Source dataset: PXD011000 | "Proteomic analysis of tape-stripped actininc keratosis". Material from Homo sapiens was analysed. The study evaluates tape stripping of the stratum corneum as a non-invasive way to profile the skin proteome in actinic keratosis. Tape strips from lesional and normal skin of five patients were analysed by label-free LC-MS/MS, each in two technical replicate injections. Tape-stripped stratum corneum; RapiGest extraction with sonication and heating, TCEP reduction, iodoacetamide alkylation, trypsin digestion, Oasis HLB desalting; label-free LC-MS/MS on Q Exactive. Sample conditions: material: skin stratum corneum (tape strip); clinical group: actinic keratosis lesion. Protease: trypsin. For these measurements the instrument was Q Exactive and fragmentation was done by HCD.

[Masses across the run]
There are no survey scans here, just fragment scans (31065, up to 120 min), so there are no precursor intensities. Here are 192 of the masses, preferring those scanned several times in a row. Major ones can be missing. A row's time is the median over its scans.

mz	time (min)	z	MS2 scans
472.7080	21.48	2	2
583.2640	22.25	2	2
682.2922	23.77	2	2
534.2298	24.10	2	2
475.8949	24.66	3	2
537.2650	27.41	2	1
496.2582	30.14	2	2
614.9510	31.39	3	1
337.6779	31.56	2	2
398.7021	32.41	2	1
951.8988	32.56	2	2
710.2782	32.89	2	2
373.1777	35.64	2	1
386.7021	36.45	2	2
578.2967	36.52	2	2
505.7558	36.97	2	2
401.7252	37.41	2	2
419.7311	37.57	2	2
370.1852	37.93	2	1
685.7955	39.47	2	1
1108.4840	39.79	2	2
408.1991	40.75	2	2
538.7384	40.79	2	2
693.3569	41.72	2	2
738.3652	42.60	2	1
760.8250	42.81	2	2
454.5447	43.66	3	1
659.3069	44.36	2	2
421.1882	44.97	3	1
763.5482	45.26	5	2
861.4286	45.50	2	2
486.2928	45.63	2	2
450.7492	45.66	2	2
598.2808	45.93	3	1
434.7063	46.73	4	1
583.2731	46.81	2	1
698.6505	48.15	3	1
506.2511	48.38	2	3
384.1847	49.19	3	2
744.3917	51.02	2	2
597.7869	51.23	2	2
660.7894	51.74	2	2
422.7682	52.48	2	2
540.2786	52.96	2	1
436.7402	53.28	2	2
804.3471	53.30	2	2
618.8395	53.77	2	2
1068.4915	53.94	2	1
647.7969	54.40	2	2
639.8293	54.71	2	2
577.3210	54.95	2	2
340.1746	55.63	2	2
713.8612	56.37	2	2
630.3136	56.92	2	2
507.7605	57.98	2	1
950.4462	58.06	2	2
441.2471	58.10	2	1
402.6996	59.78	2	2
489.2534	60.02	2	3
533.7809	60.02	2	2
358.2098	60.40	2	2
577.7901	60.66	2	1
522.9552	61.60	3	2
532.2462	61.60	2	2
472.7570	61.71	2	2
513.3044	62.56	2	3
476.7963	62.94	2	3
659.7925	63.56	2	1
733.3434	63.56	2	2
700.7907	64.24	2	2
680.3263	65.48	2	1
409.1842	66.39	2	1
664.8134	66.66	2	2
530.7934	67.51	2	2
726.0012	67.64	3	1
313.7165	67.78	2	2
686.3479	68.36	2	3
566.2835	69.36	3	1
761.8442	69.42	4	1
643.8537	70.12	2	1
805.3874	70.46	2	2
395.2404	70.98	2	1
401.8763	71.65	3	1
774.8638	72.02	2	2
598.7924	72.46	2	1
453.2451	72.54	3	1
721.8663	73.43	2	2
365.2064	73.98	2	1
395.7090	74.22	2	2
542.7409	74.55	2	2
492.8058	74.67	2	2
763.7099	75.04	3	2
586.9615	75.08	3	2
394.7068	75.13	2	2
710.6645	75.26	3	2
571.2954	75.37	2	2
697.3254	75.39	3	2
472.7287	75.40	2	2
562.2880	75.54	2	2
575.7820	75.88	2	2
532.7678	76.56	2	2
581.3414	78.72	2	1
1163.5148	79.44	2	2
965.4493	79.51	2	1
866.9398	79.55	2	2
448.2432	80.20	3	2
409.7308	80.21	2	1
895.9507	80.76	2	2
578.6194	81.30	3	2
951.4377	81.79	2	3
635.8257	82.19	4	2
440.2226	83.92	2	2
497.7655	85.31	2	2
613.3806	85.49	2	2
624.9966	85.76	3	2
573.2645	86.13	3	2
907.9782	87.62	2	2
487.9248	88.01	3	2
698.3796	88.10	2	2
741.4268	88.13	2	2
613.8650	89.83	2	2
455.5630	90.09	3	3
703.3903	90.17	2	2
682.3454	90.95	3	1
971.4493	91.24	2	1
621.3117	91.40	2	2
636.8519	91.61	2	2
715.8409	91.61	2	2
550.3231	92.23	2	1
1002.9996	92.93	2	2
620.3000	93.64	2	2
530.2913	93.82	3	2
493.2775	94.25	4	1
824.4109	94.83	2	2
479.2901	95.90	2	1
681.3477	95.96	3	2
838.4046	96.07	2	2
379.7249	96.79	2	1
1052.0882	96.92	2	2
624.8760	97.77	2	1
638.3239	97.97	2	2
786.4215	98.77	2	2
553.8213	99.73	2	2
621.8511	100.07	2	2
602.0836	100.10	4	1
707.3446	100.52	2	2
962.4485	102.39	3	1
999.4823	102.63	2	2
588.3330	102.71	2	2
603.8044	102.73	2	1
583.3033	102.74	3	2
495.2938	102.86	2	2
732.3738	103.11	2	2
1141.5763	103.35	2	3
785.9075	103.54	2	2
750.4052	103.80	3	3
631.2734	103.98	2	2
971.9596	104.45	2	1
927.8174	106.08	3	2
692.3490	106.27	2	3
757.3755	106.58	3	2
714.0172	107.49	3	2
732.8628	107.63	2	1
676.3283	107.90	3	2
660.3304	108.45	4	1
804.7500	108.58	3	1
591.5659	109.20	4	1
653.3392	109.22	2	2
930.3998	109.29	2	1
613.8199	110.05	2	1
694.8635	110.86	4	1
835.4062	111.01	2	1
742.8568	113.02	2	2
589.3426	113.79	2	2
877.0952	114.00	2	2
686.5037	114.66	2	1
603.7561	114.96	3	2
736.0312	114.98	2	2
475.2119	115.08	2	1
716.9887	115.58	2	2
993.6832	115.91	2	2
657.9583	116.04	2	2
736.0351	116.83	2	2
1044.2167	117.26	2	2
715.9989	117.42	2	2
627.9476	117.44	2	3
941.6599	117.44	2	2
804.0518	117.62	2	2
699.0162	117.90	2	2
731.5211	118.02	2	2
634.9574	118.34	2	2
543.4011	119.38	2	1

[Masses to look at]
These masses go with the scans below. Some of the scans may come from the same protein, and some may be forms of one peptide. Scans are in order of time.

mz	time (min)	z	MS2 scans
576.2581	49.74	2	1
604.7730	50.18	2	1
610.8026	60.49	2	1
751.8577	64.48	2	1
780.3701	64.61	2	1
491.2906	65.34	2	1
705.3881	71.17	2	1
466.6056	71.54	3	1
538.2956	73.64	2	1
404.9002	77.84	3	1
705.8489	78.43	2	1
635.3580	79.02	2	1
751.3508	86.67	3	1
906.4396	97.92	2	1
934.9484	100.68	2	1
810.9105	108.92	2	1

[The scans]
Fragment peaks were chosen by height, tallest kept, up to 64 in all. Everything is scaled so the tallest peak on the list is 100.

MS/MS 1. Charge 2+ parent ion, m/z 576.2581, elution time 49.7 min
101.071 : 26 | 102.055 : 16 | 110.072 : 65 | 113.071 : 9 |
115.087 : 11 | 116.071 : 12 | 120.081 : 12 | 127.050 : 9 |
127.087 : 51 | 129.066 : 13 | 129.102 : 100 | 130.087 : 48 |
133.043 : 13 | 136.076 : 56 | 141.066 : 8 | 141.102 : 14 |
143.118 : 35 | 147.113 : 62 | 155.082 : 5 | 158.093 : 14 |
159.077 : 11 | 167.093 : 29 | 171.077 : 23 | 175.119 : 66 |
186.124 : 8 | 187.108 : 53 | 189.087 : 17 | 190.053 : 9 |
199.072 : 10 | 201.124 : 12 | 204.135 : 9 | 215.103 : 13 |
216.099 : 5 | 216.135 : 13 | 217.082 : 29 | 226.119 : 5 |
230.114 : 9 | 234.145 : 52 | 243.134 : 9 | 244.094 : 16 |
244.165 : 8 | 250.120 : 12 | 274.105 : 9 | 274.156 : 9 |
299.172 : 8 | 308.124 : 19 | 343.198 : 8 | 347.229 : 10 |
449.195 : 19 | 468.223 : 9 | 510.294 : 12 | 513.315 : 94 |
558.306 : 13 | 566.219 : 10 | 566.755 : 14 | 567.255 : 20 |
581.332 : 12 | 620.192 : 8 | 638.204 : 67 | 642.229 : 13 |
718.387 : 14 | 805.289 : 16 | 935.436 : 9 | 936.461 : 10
Peptide call: TDGC(cam)HAYLSK
Probability: 0.90
Protein: Adenylyl cyclase-associated protein 1 (CAP1, Q01518)
Labelled peaks: y1 147.11 | y2 234.15 | y3 347.23 | y4 510.29 | y5 581.33 | y6 718.39 | y8 935.44 | y8++ 468.22 | b2 217.08 | b3 274.11 | b6 642.23 | b7 805.29 | y1-H2O 129.10 | y1-NH3 130.09 | y2-H2O 216.14 | b2-H2O 199.07 | a2 189.09 | precursor-H2O++ 567.26 | imm(H) 110.07 | imm(C(cam)) 133.04 | imm(Y) 136.08

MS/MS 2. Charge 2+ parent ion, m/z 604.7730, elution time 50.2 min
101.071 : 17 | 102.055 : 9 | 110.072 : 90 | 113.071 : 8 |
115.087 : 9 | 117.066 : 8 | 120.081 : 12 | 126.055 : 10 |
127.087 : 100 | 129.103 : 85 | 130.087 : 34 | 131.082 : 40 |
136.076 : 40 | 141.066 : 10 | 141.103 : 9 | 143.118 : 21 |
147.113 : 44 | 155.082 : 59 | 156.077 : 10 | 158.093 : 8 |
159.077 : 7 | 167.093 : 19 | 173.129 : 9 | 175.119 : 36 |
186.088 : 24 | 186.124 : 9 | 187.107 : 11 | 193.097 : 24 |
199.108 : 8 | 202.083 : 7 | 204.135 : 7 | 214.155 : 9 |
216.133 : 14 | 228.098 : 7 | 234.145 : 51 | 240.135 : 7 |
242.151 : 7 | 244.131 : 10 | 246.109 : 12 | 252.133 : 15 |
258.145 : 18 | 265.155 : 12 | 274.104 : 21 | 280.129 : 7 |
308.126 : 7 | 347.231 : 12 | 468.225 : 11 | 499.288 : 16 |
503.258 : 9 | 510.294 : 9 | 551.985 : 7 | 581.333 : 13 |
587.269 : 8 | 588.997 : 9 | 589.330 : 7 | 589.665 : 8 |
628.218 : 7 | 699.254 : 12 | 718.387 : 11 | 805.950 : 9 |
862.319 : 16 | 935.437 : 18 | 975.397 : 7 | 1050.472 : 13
Relative to scan 1, this peptide measures about 57.03 Da heavier. The peaks in common include scan 1's y1, y2, y3, y4, y5, y6, y8 and y8++. Moved by the same mass: scan 1's b2 to 274.10, b6 to 699.25, b7 to 862.32.
Peptide call: (cam)-TDGC(cam)HAYLSK
Probability: 0.85
Close rivals: anything else, 0.15
Protein: Adenylyl cyclase-associated protein 1 (CAP1, Q01518)
Labelled peaks: y1 147.11 | y2 234.15 | y3 347.23 | y4 510.29 | y5 581.33 | y6 718.39 | y8 935.44 | y8++ 468.23 | y9 1050.47 | b1 159.08 | b2 274.10 | b5 628.22 | b6 699.25 | b7 862.32 | b8 975.40 | y1-H2O 129.10 | y1-NH3 130.09 | y2-H2O 216.13 | a1 131.08 | a2 246.11 | imm(H) 110.07 | imm(Y) 136.08

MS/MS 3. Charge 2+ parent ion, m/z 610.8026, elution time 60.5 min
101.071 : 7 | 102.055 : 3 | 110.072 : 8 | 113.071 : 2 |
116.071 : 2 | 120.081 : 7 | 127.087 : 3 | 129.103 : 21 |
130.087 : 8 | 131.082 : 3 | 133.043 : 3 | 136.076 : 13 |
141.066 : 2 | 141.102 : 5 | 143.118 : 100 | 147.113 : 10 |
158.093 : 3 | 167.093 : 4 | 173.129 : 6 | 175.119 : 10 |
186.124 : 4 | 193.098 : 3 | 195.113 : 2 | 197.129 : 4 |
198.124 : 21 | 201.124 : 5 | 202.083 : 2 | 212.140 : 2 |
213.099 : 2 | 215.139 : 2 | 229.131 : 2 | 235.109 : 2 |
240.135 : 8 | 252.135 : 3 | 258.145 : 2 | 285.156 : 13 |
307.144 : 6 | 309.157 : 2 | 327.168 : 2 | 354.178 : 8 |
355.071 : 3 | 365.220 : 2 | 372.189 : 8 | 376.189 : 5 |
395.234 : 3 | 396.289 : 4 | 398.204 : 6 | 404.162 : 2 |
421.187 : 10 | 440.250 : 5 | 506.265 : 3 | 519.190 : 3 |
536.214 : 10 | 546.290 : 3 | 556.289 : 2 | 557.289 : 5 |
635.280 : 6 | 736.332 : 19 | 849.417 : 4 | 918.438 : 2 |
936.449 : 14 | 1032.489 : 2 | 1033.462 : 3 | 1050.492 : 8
Peptide call: (cam)-INSITVDNC(cam)K
Probability: 0.80
Close rivals: anything else, 0.20
Protein: Adenylyl cyclase-associated protein 1 (CAP1, Q01518), if the peptide is right
Labelled peaks: y1 147.11 | y2 307.14 | y3 421.19 | y4 536.21 | y5 635.28 | y6 736.33 | y7 849.42 | y8 936.45 | y9 1050.49 | b2 285.16 | b3 372.19 | y1-H2O 129.10 | y1-NH3 130.09 | y3-NH3 404.16 | y4-NH3 519.19 | y8-H2O 918.44 | y9-H2O 1032.49 | y9-NH3 1033.46 | b3-H2O 354.18 | a1 143.12 | internal-SI-CO 173.13 | internal-IT-H2O 197.13 | internal-SI 201.12 | internal-NS 202.08 | internal-IT 215.14 | imm(C(cam)) 133.04

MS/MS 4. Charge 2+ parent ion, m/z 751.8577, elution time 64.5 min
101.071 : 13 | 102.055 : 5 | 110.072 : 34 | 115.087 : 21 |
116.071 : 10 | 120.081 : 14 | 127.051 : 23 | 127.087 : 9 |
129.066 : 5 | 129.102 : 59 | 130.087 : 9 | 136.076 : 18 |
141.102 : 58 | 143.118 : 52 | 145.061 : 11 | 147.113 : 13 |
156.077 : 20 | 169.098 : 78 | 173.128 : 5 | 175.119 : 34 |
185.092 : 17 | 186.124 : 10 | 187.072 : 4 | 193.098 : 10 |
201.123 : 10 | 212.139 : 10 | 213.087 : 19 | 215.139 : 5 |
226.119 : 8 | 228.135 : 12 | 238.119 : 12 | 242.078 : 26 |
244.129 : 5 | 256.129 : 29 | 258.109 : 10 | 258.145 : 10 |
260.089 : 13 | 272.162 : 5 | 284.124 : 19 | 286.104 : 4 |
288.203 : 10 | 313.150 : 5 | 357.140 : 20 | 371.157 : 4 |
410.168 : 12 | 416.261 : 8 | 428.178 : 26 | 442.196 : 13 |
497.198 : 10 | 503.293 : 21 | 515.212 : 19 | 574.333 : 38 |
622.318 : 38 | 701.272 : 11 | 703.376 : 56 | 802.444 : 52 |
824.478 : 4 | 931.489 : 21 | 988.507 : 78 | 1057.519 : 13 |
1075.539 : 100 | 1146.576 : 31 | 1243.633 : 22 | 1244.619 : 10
Peptide call: GSDPASGEVEASQLR
Probability: 0.99
Protein: Transmembrane protein 40 (TMEM40, Q8WWA1)
Labelled peaks: y1 175.12 | y2 288.20 | y3 416.26 | y4 503.29 | y5 574.33 | y6 703.38 | y7 802.44 | y8 931.49 | y9 988.51 | y10 1075.54 | y11 1146.58 | y12 1243.63 | y12++ 622.32 | b2 145.06 | b3 260.09 | b4 357.14 | b5 428.18 | b6 515.21 | b8 701.27 | y10-H2O 1057.52 | b2-H2O 127.05 | b3-H2O 242.08 | b5-H2O 410.17 | b6-H2O 497.20 | internal-PA-CO 141.10 | internal-PA 169.10 | internal-DP-CO 185.09 | internal-GE 187.07 | internal-DP 213.09 | internal-PAS-H2O 238.12 | internal-PAS 256.13 | internal-DPA 284.12 | internal-PASG 313.15 | internal-SDPA 371.16 | internal-PASGE 442.20 | imm(Q) 101.07 | imm(E) 102.06

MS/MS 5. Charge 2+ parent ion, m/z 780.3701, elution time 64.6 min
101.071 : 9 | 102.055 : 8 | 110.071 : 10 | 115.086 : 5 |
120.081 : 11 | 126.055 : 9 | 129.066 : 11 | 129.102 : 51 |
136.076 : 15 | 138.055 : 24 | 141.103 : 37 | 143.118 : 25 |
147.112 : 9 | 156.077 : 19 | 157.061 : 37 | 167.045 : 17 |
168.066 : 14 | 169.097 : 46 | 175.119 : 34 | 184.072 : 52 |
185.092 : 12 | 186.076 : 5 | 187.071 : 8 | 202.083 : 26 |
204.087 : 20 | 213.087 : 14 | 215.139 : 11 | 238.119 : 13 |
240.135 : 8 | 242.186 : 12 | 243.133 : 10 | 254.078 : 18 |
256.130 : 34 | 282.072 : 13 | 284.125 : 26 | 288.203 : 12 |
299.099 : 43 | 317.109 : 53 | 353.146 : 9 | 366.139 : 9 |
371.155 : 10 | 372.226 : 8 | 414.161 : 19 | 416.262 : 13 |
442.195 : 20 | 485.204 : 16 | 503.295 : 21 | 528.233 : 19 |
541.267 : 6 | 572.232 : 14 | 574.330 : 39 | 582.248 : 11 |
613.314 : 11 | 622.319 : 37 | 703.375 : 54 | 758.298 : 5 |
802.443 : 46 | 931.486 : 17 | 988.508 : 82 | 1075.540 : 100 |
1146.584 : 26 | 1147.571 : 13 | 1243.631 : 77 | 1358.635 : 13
Against scan 4, the neutral mass is about 57.02 Da heavier. The peaks in common include that scan's y6, y7, y8, y9, y10, y11, y12 and y12++. Moved by the same mass: scan 4's b2 to 202.08, b3 to 317.11, b4 to 414.16, b5 to 485.20, b6 to 572.23.
Peptide call: (cam)-GSDPASGEVEASQLR
Probability: 0.75
Close rivals: anything else, 0.25
Protein: Transmembrane protein 40 (TMEM40, Q8WWA1), if the peptide is right
Labelled peaks: y1 175.12 | y2 288.20 | y3 416.26 | y4 503.30 | y5 574.33 | y6 703.38 | y7 802.44 | y8 931.49 | y9 988.51 | y10 1075.54 | y11 1146.58 | y12 1243.63 | y12++ 622.32 | b2 202.08 | b3 317.11 | b4 414.16 | b5 485.20 | b6 572.23 | b8 758.30 | y12-H2O++ 613.31 | b2-H2O 184.07 | b3-H2O 299.10 | internal-PA-CO 141.10 | internal-PA 169.10 | internal-DP-CO 185.09 | internal-GE 187.07 | internal-DP 213.09 | internal-PAS-H2O 238.12 | internal-PAS 256.13 | internal-DPA 284.13 | internal-SDPA 371.16 | internal-PASGE 442.20 | imm(Q) 101.07 | imm(E) 102.06

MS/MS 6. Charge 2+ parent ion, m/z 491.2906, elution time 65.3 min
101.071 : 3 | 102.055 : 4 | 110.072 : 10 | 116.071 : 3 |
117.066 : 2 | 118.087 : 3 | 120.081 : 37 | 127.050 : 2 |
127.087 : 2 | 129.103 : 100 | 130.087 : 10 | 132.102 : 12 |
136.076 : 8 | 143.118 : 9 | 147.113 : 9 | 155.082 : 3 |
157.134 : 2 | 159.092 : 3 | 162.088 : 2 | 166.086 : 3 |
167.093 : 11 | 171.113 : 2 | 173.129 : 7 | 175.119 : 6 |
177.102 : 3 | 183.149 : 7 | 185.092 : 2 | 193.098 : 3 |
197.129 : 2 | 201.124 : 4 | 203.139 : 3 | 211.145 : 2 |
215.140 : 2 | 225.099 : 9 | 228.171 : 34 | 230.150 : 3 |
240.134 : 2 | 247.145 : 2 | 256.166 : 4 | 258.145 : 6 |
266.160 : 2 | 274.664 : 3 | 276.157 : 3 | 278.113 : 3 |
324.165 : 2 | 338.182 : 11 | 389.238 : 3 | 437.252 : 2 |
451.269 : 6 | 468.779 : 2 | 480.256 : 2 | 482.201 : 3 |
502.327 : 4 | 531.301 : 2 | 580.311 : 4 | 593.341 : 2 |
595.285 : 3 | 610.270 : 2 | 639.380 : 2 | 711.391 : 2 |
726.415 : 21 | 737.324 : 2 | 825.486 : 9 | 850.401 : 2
Peptide call: (cam)-VVSHLIEK
Probability: 0.90
Protein: Plakophilin-3 (PKP3, Q9Y446)
Labelled peaks: y1 147.11 | y2 276.16 | y3 389.24 | y4 502.33 | y5 639.38 | y6 726.42 | y7 825.49 | b2 256.17 | b4 480.26 | b5 593.34 | y1-NH3 130.09 | y2-H2O 258.15 | a1 129.10 | a2 228.17 | internal-SH 225.10 | internal-VSH 324.17 | internal-SHL 338.18 | internal-VSHL 437.25 | internal-SHLI 451.27 | imm(E) 102.06 | imm(H) 110.07

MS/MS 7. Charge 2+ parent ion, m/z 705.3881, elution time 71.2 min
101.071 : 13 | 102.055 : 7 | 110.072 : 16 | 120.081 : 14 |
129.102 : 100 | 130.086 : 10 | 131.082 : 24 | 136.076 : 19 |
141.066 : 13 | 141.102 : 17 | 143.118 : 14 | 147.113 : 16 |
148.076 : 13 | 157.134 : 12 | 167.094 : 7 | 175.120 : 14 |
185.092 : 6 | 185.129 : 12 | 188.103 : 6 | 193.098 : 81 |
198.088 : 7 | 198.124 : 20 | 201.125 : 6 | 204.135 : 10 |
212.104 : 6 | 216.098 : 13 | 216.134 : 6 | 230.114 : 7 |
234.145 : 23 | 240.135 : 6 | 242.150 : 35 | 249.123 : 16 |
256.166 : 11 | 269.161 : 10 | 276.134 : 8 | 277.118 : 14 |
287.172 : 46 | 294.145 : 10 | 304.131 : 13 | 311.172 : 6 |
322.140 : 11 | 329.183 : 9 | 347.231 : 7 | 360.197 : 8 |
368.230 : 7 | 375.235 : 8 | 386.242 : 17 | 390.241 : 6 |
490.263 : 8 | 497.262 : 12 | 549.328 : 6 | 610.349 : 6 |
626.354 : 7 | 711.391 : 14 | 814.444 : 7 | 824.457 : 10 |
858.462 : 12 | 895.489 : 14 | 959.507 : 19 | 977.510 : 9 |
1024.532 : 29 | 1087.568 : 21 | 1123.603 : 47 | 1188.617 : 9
Peptide call: (cam)-TKVEAFQTTISK
Probability: 0.80
Close rivals: anything else, 0.20
Protein: Proteasome activator complex subunit 2 (PSME2, Q9UL46), if the peptide is right
Labelled peaks: y1 147.11 | y2 234.15 | y3 347.23 | y5 549.33 | y7 824.46 | y8 895.49 | y9 1024.53 | y10 1123.60 | y11++ 626.35 | b2 287.17 | b3 386.24 | y1-H2O 129.10 | y1-NH3 130.09 | y2-H2O 216.13 | b2-H2O 269.16 | b3-H2O 368.23 | a1 131.08 | imm(Q) 101.07 | imm(E) 102.06 | imm(F) 120.08

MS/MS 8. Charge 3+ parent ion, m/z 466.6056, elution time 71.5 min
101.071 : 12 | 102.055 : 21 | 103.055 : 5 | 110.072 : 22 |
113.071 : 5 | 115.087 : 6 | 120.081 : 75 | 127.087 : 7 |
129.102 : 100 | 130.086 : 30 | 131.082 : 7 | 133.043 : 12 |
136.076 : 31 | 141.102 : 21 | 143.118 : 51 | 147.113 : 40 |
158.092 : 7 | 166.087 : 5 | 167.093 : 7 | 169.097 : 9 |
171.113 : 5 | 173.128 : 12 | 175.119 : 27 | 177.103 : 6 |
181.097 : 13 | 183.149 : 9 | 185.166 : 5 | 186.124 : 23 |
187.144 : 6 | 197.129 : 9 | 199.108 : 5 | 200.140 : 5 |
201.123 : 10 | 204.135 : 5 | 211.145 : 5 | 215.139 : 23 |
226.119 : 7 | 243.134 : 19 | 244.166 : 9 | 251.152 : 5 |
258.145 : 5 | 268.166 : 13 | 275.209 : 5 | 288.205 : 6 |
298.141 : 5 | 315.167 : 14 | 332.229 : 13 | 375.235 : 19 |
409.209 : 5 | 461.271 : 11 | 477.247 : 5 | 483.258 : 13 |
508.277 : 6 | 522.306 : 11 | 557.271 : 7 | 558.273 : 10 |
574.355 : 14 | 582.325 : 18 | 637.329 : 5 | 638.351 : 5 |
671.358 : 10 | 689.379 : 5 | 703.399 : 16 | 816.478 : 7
Peptide call: (cam)-KEPAVLELEGKK
Probability: 0.70
Close rivals: anything else, 0.30
Protein: Adenylyl cyclase-associated protein 1 (CAP1, Q01518), if the peptide is right
Labelled peaks: y1 147.11 | y2 275.21 | y3 332.23 | y4 461.27 | y5 574.36 | y6 703.40 | y7 816.48 | b1 186.12 | b2 315.17 | b4 483.26 | b5 582.33 | y1-H2O 129.10 | y1-NH3 130.09 | b2-NH3 298.14 | internal-PAV 268.17 | imm(E) 102.06

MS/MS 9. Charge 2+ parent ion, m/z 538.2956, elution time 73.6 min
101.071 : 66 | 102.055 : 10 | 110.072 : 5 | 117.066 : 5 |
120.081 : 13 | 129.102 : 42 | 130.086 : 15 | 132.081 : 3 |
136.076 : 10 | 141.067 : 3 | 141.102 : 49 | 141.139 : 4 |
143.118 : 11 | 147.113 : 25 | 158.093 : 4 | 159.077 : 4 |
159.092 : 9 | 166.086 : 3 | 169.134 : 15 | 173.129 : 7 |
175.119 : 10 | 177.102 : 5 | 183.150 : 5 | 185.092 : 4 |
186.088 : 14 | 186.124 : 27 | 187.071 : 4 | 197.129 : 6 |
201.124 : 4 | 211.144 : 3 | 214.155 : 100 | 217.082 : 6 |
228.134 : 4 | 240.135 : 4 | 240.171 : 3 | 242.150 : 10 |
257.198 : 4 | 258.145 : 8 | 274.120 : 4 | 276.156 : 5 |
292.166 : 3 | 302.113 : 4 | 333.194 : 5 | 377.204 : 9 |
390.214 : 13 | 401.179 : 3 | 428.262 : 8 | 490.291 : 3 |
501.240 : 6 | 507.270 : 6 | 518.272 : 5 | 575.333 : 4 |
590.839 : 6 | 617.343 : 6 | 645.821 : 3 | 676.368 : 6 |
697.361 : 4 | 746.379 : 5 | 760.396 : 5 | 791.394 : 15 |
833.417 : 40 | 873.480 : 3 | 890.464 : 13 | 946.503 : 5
Peptide call: (cam)-KVDWLTEK
Probability: 0.85
Close rivals: anything else, 0.15
Protein: Eukaryotic initiation factor 4A-I (EIF4A1, P60842) (or a close relative)
Labelled peaks: y1 147.11 | y2 276.16 | y3 377.20 | y4 490.29 | y5 676.37 | y6 791.39 | y7 890.46 | b1 186.12 | y1-H2O 129.10 | y1-NH3 130.09 | y2-H2O 258.15 | a2 257.20 | imm(E) 102.06 | imm(W) 159.09

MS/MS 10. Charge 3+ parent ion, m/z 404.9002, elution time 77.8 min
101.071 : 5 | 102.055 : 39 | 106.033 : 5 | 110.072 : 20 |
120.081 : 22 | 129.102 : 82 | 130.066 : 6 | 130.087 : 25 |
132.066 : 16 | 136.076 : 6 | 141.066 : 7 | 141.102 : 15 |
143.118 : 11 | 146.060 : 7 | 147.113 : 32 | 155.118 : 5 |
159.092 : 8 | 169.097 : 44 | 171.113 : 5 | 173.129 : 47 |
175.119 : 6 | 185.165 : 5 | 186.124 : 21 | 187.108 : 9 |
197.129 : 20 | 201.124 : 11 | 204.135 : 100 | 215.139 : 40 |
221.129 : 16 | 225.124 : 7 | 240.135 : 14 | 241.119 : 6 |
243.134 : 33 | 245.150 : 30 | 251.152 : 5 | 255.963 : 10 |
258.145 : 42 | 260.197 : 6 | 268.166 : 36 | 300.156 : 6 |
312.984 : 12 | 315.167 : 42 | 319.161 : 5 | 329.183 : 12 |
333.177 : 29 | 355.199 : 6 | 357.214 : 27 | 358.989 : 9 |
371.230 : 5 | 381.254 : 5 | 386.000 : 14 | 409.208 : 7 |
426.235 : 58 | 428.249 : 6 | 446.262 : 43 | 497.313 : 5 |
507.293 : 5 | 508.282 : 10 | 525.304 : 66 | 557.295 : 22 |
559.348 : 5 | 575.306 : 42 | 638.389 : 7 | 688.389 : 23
Peptide call: KEPAVLELEGK
Probability: 0.99
Protein: Adenylyl cyclase-associated protein 1 (CAP1, Q01518)
Labelled peaks: y1 147.11 | y2 204.14 | y3 333.18 | y4 446.26 | y5 575.31 | y6 688.39 | b2 258.15 | b3 355.20 | b4 426.24 | b5 525.30 | b6 638.39 | y1-H2O 129.10 | y1-NH3 130.09 | y2-H2O 186.12 | y2-NH3 187.11 | y3-H2O 315.17 | y4-H2O 428.25 | y5-H2O 557.30 | b2-H2O 240.14 | b2-NH3 241.12 | b3-H2O++ 169.10 | b4-NH3 409.21 | b5-H2O 507.29 | b5-NH3 508.28 | a5 497.31 | internal-AV-CO 143.12 | internal-AV 171.11 | internal-LE-CO 215.14 | internal-LE-H2O 225.12 | internal-LE 243.13 | internal-PAV 268.17 | internal-LEG 300.16 | imm(E) 102.06

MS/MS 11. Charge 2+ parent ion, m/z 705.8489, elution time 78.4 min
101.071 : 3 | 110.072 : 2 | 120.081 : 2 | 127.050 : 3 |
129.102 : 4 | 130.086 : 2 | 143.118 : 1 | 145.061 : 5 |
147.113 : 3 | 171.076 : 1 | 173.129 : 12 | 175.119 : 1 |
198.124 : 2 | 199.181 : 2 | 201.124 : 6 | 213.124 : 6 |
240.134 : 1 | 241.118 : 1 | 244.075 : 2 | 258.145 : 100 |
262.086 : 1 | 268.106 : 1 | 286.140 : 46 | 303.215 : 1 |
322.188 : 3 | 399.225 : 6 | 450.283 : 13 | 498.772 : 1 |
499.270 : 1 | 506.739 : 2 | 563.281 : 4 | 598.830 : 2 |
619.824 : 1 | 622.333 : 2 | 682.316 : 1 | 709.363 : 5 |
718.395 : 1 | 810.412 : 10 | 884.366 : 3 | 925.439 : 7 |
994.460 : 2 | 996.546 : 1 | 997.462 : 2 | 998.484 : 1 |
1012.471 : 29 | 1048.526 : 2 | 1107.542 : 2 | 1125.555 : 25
Peptide call: (cam)-DIISDTSGDFRK
Probability: 0.75
Close rivals: D(cam)IISDTSGDFRK, 0.10
Protein: Annexin A2 (ANXA2, P07355) (or a close relative)
Labelled peaks (top candidate): y1 147.11 | y2 303.22 | y3 450.28 | y5 622.33 | y6 709.36 | y7 810.41 | y8 925.44 | y9 1012.47 | y9++ 506.74 | y10 1125.56 | y10++ 563.28 | y11++ 619.82 | b2 286.14 | b3 399.23 | y1-H2O 129.10 | y1-NH3 130.09 | y9-H2O 994.46 | y10-H2O 1107.54 | a1 145.06 | a2 258.15 | internal-IS-CO 173.13 | internal-IS 201.12 | imm(F) 120.08

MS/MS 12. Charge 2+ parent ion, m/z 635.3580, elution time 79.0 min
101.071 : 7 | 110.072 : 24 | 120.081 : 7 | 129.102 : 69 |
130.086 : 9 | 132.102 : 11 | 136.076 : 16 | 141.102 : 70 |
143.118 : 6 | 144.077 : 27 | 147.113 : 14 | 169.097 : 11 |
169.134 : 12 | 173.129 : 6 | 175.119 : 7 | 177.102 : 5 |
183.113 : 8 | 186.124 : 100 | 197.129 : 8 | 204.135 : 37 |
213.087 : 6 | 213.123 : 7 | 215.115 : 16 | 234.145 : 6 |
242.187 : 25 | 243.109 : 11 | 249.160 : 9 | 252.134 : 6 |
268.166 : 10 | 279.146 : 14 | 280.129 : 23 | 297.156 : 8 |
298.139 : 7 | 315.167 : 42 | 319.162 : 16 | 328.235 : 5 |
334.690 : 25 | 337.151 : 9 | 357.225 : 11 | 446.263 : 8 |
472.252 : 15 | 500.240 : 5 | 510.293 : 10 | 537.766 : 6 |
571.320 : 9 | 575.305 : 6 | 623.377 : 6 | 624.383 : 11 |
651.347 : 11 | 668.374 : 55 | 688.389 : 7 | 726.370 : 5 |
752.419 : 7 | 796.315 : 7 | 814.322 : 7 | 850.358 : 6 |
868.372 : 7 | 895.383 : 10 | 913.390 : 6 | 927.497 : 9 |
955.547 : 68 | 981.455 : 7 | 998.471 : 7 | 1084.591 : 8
Compared with scan 10, this peptide measures about 57.02 Da heavier. Recurring here: that scan's y1, y2, y4, y5 and y6. Shifted by that mass: scan 10's b2 to 315.17.
Peptide call: (cam)-KEPAVLELEGK
Probability: 0.85
Close rivals: anything else, 0.15
Protein: Adenylyl cyclase-associated protein 1 (CAP1, Q01518)
Labelled peaks: y1 147.11 | y2 204.14 | y4 446.26 | y5 575.31 | y6 688.39 | y9 955.55 | y10 1084.59 | b1 186.12 | b2 315.17 | y1-H2O 129.10 | y1-NH3 130.09 | b2-H2O 297.16 | b2-NH3 298.14 | internal-PAV 268.17 | internal-PAVLE 510.29 | internal-PAVLEL 623.38

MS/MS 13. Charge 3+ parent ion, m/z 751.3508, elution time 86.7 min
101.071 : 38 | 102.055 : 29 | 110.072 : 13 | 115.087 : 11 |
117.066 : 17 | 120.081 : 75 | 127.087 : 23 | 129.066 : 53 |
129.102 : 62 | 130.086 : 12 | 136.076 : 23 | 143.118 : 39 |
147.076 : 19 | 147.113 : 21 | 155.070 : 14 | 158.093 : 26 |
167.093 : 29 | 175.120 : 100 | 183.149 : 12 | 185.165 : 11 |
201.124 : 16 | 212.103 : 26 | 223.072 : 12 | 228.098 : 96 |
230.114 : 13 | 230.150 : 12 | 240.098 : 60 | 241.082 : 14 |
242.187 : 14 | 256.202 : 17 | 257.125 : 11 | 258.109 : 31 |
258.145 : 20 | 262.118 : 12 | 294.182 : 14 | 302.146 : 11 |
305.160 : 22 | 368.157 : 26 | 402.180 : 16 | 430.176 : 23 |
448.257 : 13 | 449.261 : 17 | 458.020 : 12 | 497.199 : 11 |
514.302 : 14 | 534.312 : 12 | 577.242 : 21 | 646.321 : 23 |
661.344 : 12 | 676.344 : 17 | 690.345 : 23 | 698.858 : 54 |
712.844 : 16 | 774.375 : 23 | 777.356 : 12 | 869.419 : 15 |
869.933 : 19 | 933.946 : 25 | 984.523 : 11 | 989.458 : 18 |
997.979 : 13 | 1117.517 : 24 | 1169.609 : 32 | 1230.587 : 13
Peptide call: EQQEAIEH(cam)IDEVQNEIDR
Probability: 0.90
Protein: Protein SET (SET, Q01105) (or a close relative)
Labelled peaks: y1 175.12 | y5 646.32 | y6 774.38 | y9 1117.52 | y10 1230.59 | y11++ 712.84 | y12++ 777.36 | y14++ 869.42 | y15++ 933.95 | y16++ 997.98 | b2 258.11 | y1-NH3 158.09 | y16-NH3++ 989.46 | b2-H2O 240.10 | b2-NH3 241.08 | b3-H2O 368.16 | b4-H2O 497.20 | a1 102.06 | a2 230.11 | imm(Q) 101.07 | imm(H) 110.07

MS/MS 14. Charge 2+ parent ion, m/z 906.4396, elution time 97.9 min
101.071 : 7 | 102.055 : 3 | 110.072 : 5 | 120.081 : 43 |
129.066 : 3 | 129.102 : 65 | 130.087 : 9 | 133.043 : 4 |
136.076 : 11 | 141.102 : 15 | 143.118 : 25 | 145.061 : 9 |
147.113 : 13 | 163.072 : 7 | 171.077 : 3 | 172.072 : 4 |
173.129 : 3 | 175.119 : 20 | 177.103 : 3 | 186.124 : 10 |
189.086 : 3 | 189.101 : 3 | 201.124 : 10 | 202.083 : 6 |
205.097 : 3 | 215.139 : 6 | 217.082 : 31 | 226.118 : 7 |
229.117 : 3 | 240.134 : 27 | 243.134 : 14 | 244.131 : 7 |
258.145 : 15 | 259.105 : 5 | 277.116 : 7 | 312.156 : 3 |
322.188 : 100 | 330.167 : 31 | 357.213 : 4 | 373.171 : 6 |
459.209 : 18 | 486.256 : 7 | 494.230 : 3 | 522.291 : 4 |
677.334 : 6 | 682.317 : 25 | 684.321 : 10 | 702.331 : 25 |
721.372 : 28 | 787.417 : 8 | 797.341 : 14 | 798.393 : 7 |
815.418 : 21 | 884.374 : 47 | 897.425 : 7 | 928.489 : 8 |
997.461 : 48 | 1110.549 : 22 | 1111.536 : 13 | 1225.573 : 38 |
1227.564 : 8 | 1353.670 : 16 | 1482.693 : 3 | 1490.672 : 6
Peptide call: TDLEKDIISDTSGDFR
Probability: 0.99
Protein: Annexin A2 (ANXA2, P07355) (or a close relative)
Labelled peaks: y1 175.12 | y2 322.19 | y4 494.23 | y6 682.32 | y7 797.34 | y8 884.37 | y9 997.46 | y10 1110.55 | y11 1225.57 | y12 1353.67 | y12++ 677.33 | y13 1482.69 | y14++ 798.39 | b2 217.08 | b3 330.17 | b4 459.21 | b6 702.33 | b7 815.42 | b8 928.49 | b14 1490.67 | b3-H2O 312.16 | b6-H2O 684.32 | a2 189.09 | a7 787.42 | precursor-H2O++ 897.43 | internal-SG 145.06 | internal-IS-CO 173.13 | internal-IS 201.12 | internal-LE-CO 215.14 | internal-DL 229.12 | internal-EK-H2O 240.13 | internal-LE 243.13 | internal-KD 244.13 | internal-EK 258.15 | internal-KDI 357.21 | internal-EKD 373.17 | internal-DLEK 486.26 | imm(E) 102.06 | imm(F) 120.08

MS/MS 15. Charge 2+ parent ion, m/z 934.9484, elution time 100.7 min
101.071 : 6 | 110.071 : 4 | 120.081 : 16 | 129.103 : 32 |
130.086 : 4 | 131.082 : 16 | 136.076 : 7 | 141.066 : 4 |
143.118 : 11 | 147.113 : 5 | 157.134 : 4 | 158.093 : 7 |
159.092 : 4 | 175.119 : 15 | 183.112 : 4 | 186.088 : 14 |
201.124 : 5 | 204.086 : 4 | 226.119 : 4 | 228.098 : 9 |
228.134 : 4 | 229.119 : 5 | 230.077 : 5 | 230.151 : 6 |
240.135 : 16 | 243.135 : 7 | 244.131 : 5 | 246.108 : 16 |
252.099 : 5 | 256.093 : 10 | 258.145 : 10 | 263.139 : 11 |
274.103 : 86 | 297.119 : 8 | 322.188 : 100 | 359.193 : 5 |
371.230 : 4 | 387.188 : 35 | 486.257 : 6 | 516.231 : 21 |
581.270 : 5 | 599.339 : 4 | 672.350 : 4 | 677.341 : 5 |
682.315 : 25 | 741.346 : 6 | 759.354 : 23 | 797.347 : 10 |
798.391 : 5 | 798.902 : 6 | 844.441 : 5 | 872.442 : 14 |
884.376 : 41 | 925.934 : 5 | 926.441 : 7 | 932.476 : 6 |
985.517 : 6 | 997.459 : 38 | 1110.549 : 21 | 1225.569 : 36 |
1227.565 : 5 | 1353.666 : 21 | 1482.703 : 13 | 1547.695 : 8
Against scan 14, the neutral mass is about 57.02 Da heavier. The peaks in common include scan 14's y7, y8, y9, y10, y11, y12, y12++ and y13. Moved by the same mass: that scan's b2 to 274.10, b3 to 387.19, b4 to 516.23, b6 to 759.35, b7 to 872.44.
Peptide call: (cam)-TDLEKDIISDTSGDFR
Probability: 0.75
Close rivals: anything else, 0.25
Protein: Annexin A2 (ANXA2, P07355) (or a close relative), if the peptide is right
Labelled peaks: y1 175.12 | y2 322.19 | y5 581.27 | y6 682.32 | y7 797.35 | y8 884.38 | y9 997.46 | y10 1110.55 | y11 1225.57 | y12 1353.67 | y12++ 677.34 | y13 1482.70 | b2 274.10 | b3 387.19 | b4 516.23 | b6 759.35 | b7 872.44 | b8 985.52 | b14 1547.70 | y1-NH3 158.09 | b2-H2O 256.09 | b6-H2O 741.35 | a1 131.08 | a2 246.11 | a3 359.19 | a7 844.44 | precursor-H2O++ 925.93 | precursor-NH3++ 926.44 | internal-IS-H2O 183.11 | internal-IS 201.12 | internal-DL 229.12 | internal-EK-CO 230.15 | internal-EK-H2O 240.14 | internal-LE 243.14 | internal-KD 244.13 | internal-EK 258.15 | internal-LEK 371.23 | internal-DLEK 486.26 | imm(F) 120.08

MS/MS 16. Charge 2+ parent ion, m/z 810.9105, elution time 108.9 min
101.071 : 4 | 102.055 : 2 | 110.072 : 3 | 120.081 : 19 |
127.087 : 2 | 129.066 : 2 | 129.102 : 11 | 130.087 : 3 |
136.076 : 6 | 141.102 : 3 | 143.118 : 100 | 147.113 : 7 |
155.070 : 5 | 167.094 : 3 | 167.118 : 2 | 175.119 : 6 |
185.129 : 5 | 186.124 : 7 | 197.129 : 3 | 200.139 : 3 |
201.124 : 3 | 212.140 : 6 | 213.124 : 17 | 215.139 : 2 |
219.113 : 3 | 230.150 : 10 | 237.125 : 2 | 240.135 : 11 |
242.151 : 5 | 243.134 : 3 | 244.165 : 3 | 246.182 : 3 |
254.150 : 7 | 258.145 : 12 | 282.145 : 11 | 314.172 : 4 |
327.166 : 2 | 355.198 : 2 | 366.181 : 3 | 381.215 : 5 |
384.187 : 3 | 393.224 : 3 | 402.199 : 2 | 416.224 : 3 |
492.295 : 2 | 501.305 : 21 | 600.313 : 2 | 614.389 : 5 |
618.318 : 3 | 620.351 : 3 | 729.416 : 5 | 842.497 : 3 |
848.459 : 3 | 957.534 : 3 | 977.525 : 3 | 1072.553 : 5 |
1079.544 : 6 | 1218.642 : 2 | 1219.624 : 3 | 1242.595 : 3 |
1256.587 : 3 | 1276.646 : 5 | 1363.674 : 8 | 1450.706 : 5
Peptide call: (cam)-LSSGFDDIDLPSAVK
Probability: 0.85
Close rivals: anything else, 0.15
Protein: Plakophilin-3 (PKP3, Q9Y446)
Labelled peaks: y1 147.11 | y2 246.18 | y5 501.31 | y6 614.39 | y7 729.42 | y8 842.50 | y9 957.53 | y10 1072.55 | y11 1219.62 | y12 1276.65 | y13 1363.67 | y14 1450.71 | b2 258.15 | b4 402.20 | y1-H2O 129.10 | y1-NH3 130.09 | b2-H2O 240.14 | b3-H2O 327.17 | b4-H2O 384.19 | a1 143.12 | a2 230.15 | internal-PSAV 355.20 | imm(F) 120.08

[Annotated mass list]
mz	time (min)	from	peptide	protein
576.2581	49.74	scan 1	TDGC(cam)HAYLSK	CAP1
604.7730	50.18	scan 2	(cam)-TDGC(cam)HAYLSK	CAP1
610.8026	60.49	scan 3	(cam)-INSITVDNC(cam)K (uncertain)	CAP1, if the peptide is right
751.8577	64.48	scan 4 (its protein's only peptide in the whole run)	GSDPASGEVEASQLR	TMEM40 (rests on one peptide)
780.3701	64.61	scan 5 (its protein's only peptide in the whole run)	(cam)-GSDPASGEVEASQLR (uncertain)	TMEM40, if the peptide is right (rests on one peptide)
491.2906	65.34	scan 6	(cam)-VVSHLIEK	PKP3
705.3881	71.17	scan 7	(cam)-TKVEAFQTTISK (uncertain)	PSME2, if the peptide is right
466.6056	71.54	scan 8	(cam)-KEPAVLELEGKK (uncertain)	CAP1, if the peptide is right
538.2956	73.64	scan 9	(cam)-KVDWLTEK	EIF4A1 (or a close relative)
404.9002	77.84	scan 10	KEPAVLELEGK	CAP1
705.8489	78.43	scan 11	(cam)-DIISDTSGDFRK (site uncertain)	ANXA2 (or a close relative)
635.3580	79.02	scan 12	(cam)-KEPAVLELEGK	CAP1
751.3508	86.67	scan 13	EQQEAIEH(cam)IDEVQNEIDR	SET (or a close relative)
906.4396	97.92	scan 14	TDLEKDIISDTSGDFR	ANXA2 (or a close relative)
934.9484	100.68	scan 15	(cam)-TDLEKDIISDTSGDFR (uncertain)	ANXA2 (or a close relative), if the peptide is right
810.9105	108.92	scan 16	(cam)-LSSGFDDIDLPSAVK	PKP3

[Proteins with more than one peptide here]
- Scans 1, 2, 10 and 12: 2 peptides of Adenylyl cyclase-associated protein 1 (CAP1, Q01518). These scans cover residues 317-327 and 413-422 of its 475 residues. Scans 3 and 8 may belong here too.
- Scans 6 and 16: 2 peptides of Plakophilin-3 (PKP3, Q9Y446). These scans cover residues 312-326 and 696-703 of its 797 residues.
- Scans 11 and 14: 2 peptides of Annexin A2 (ANXA2, P07355). These scans cover residues 153-169 of its 339 residues. Each could also come from a close relative. Scan 15 may belong here too.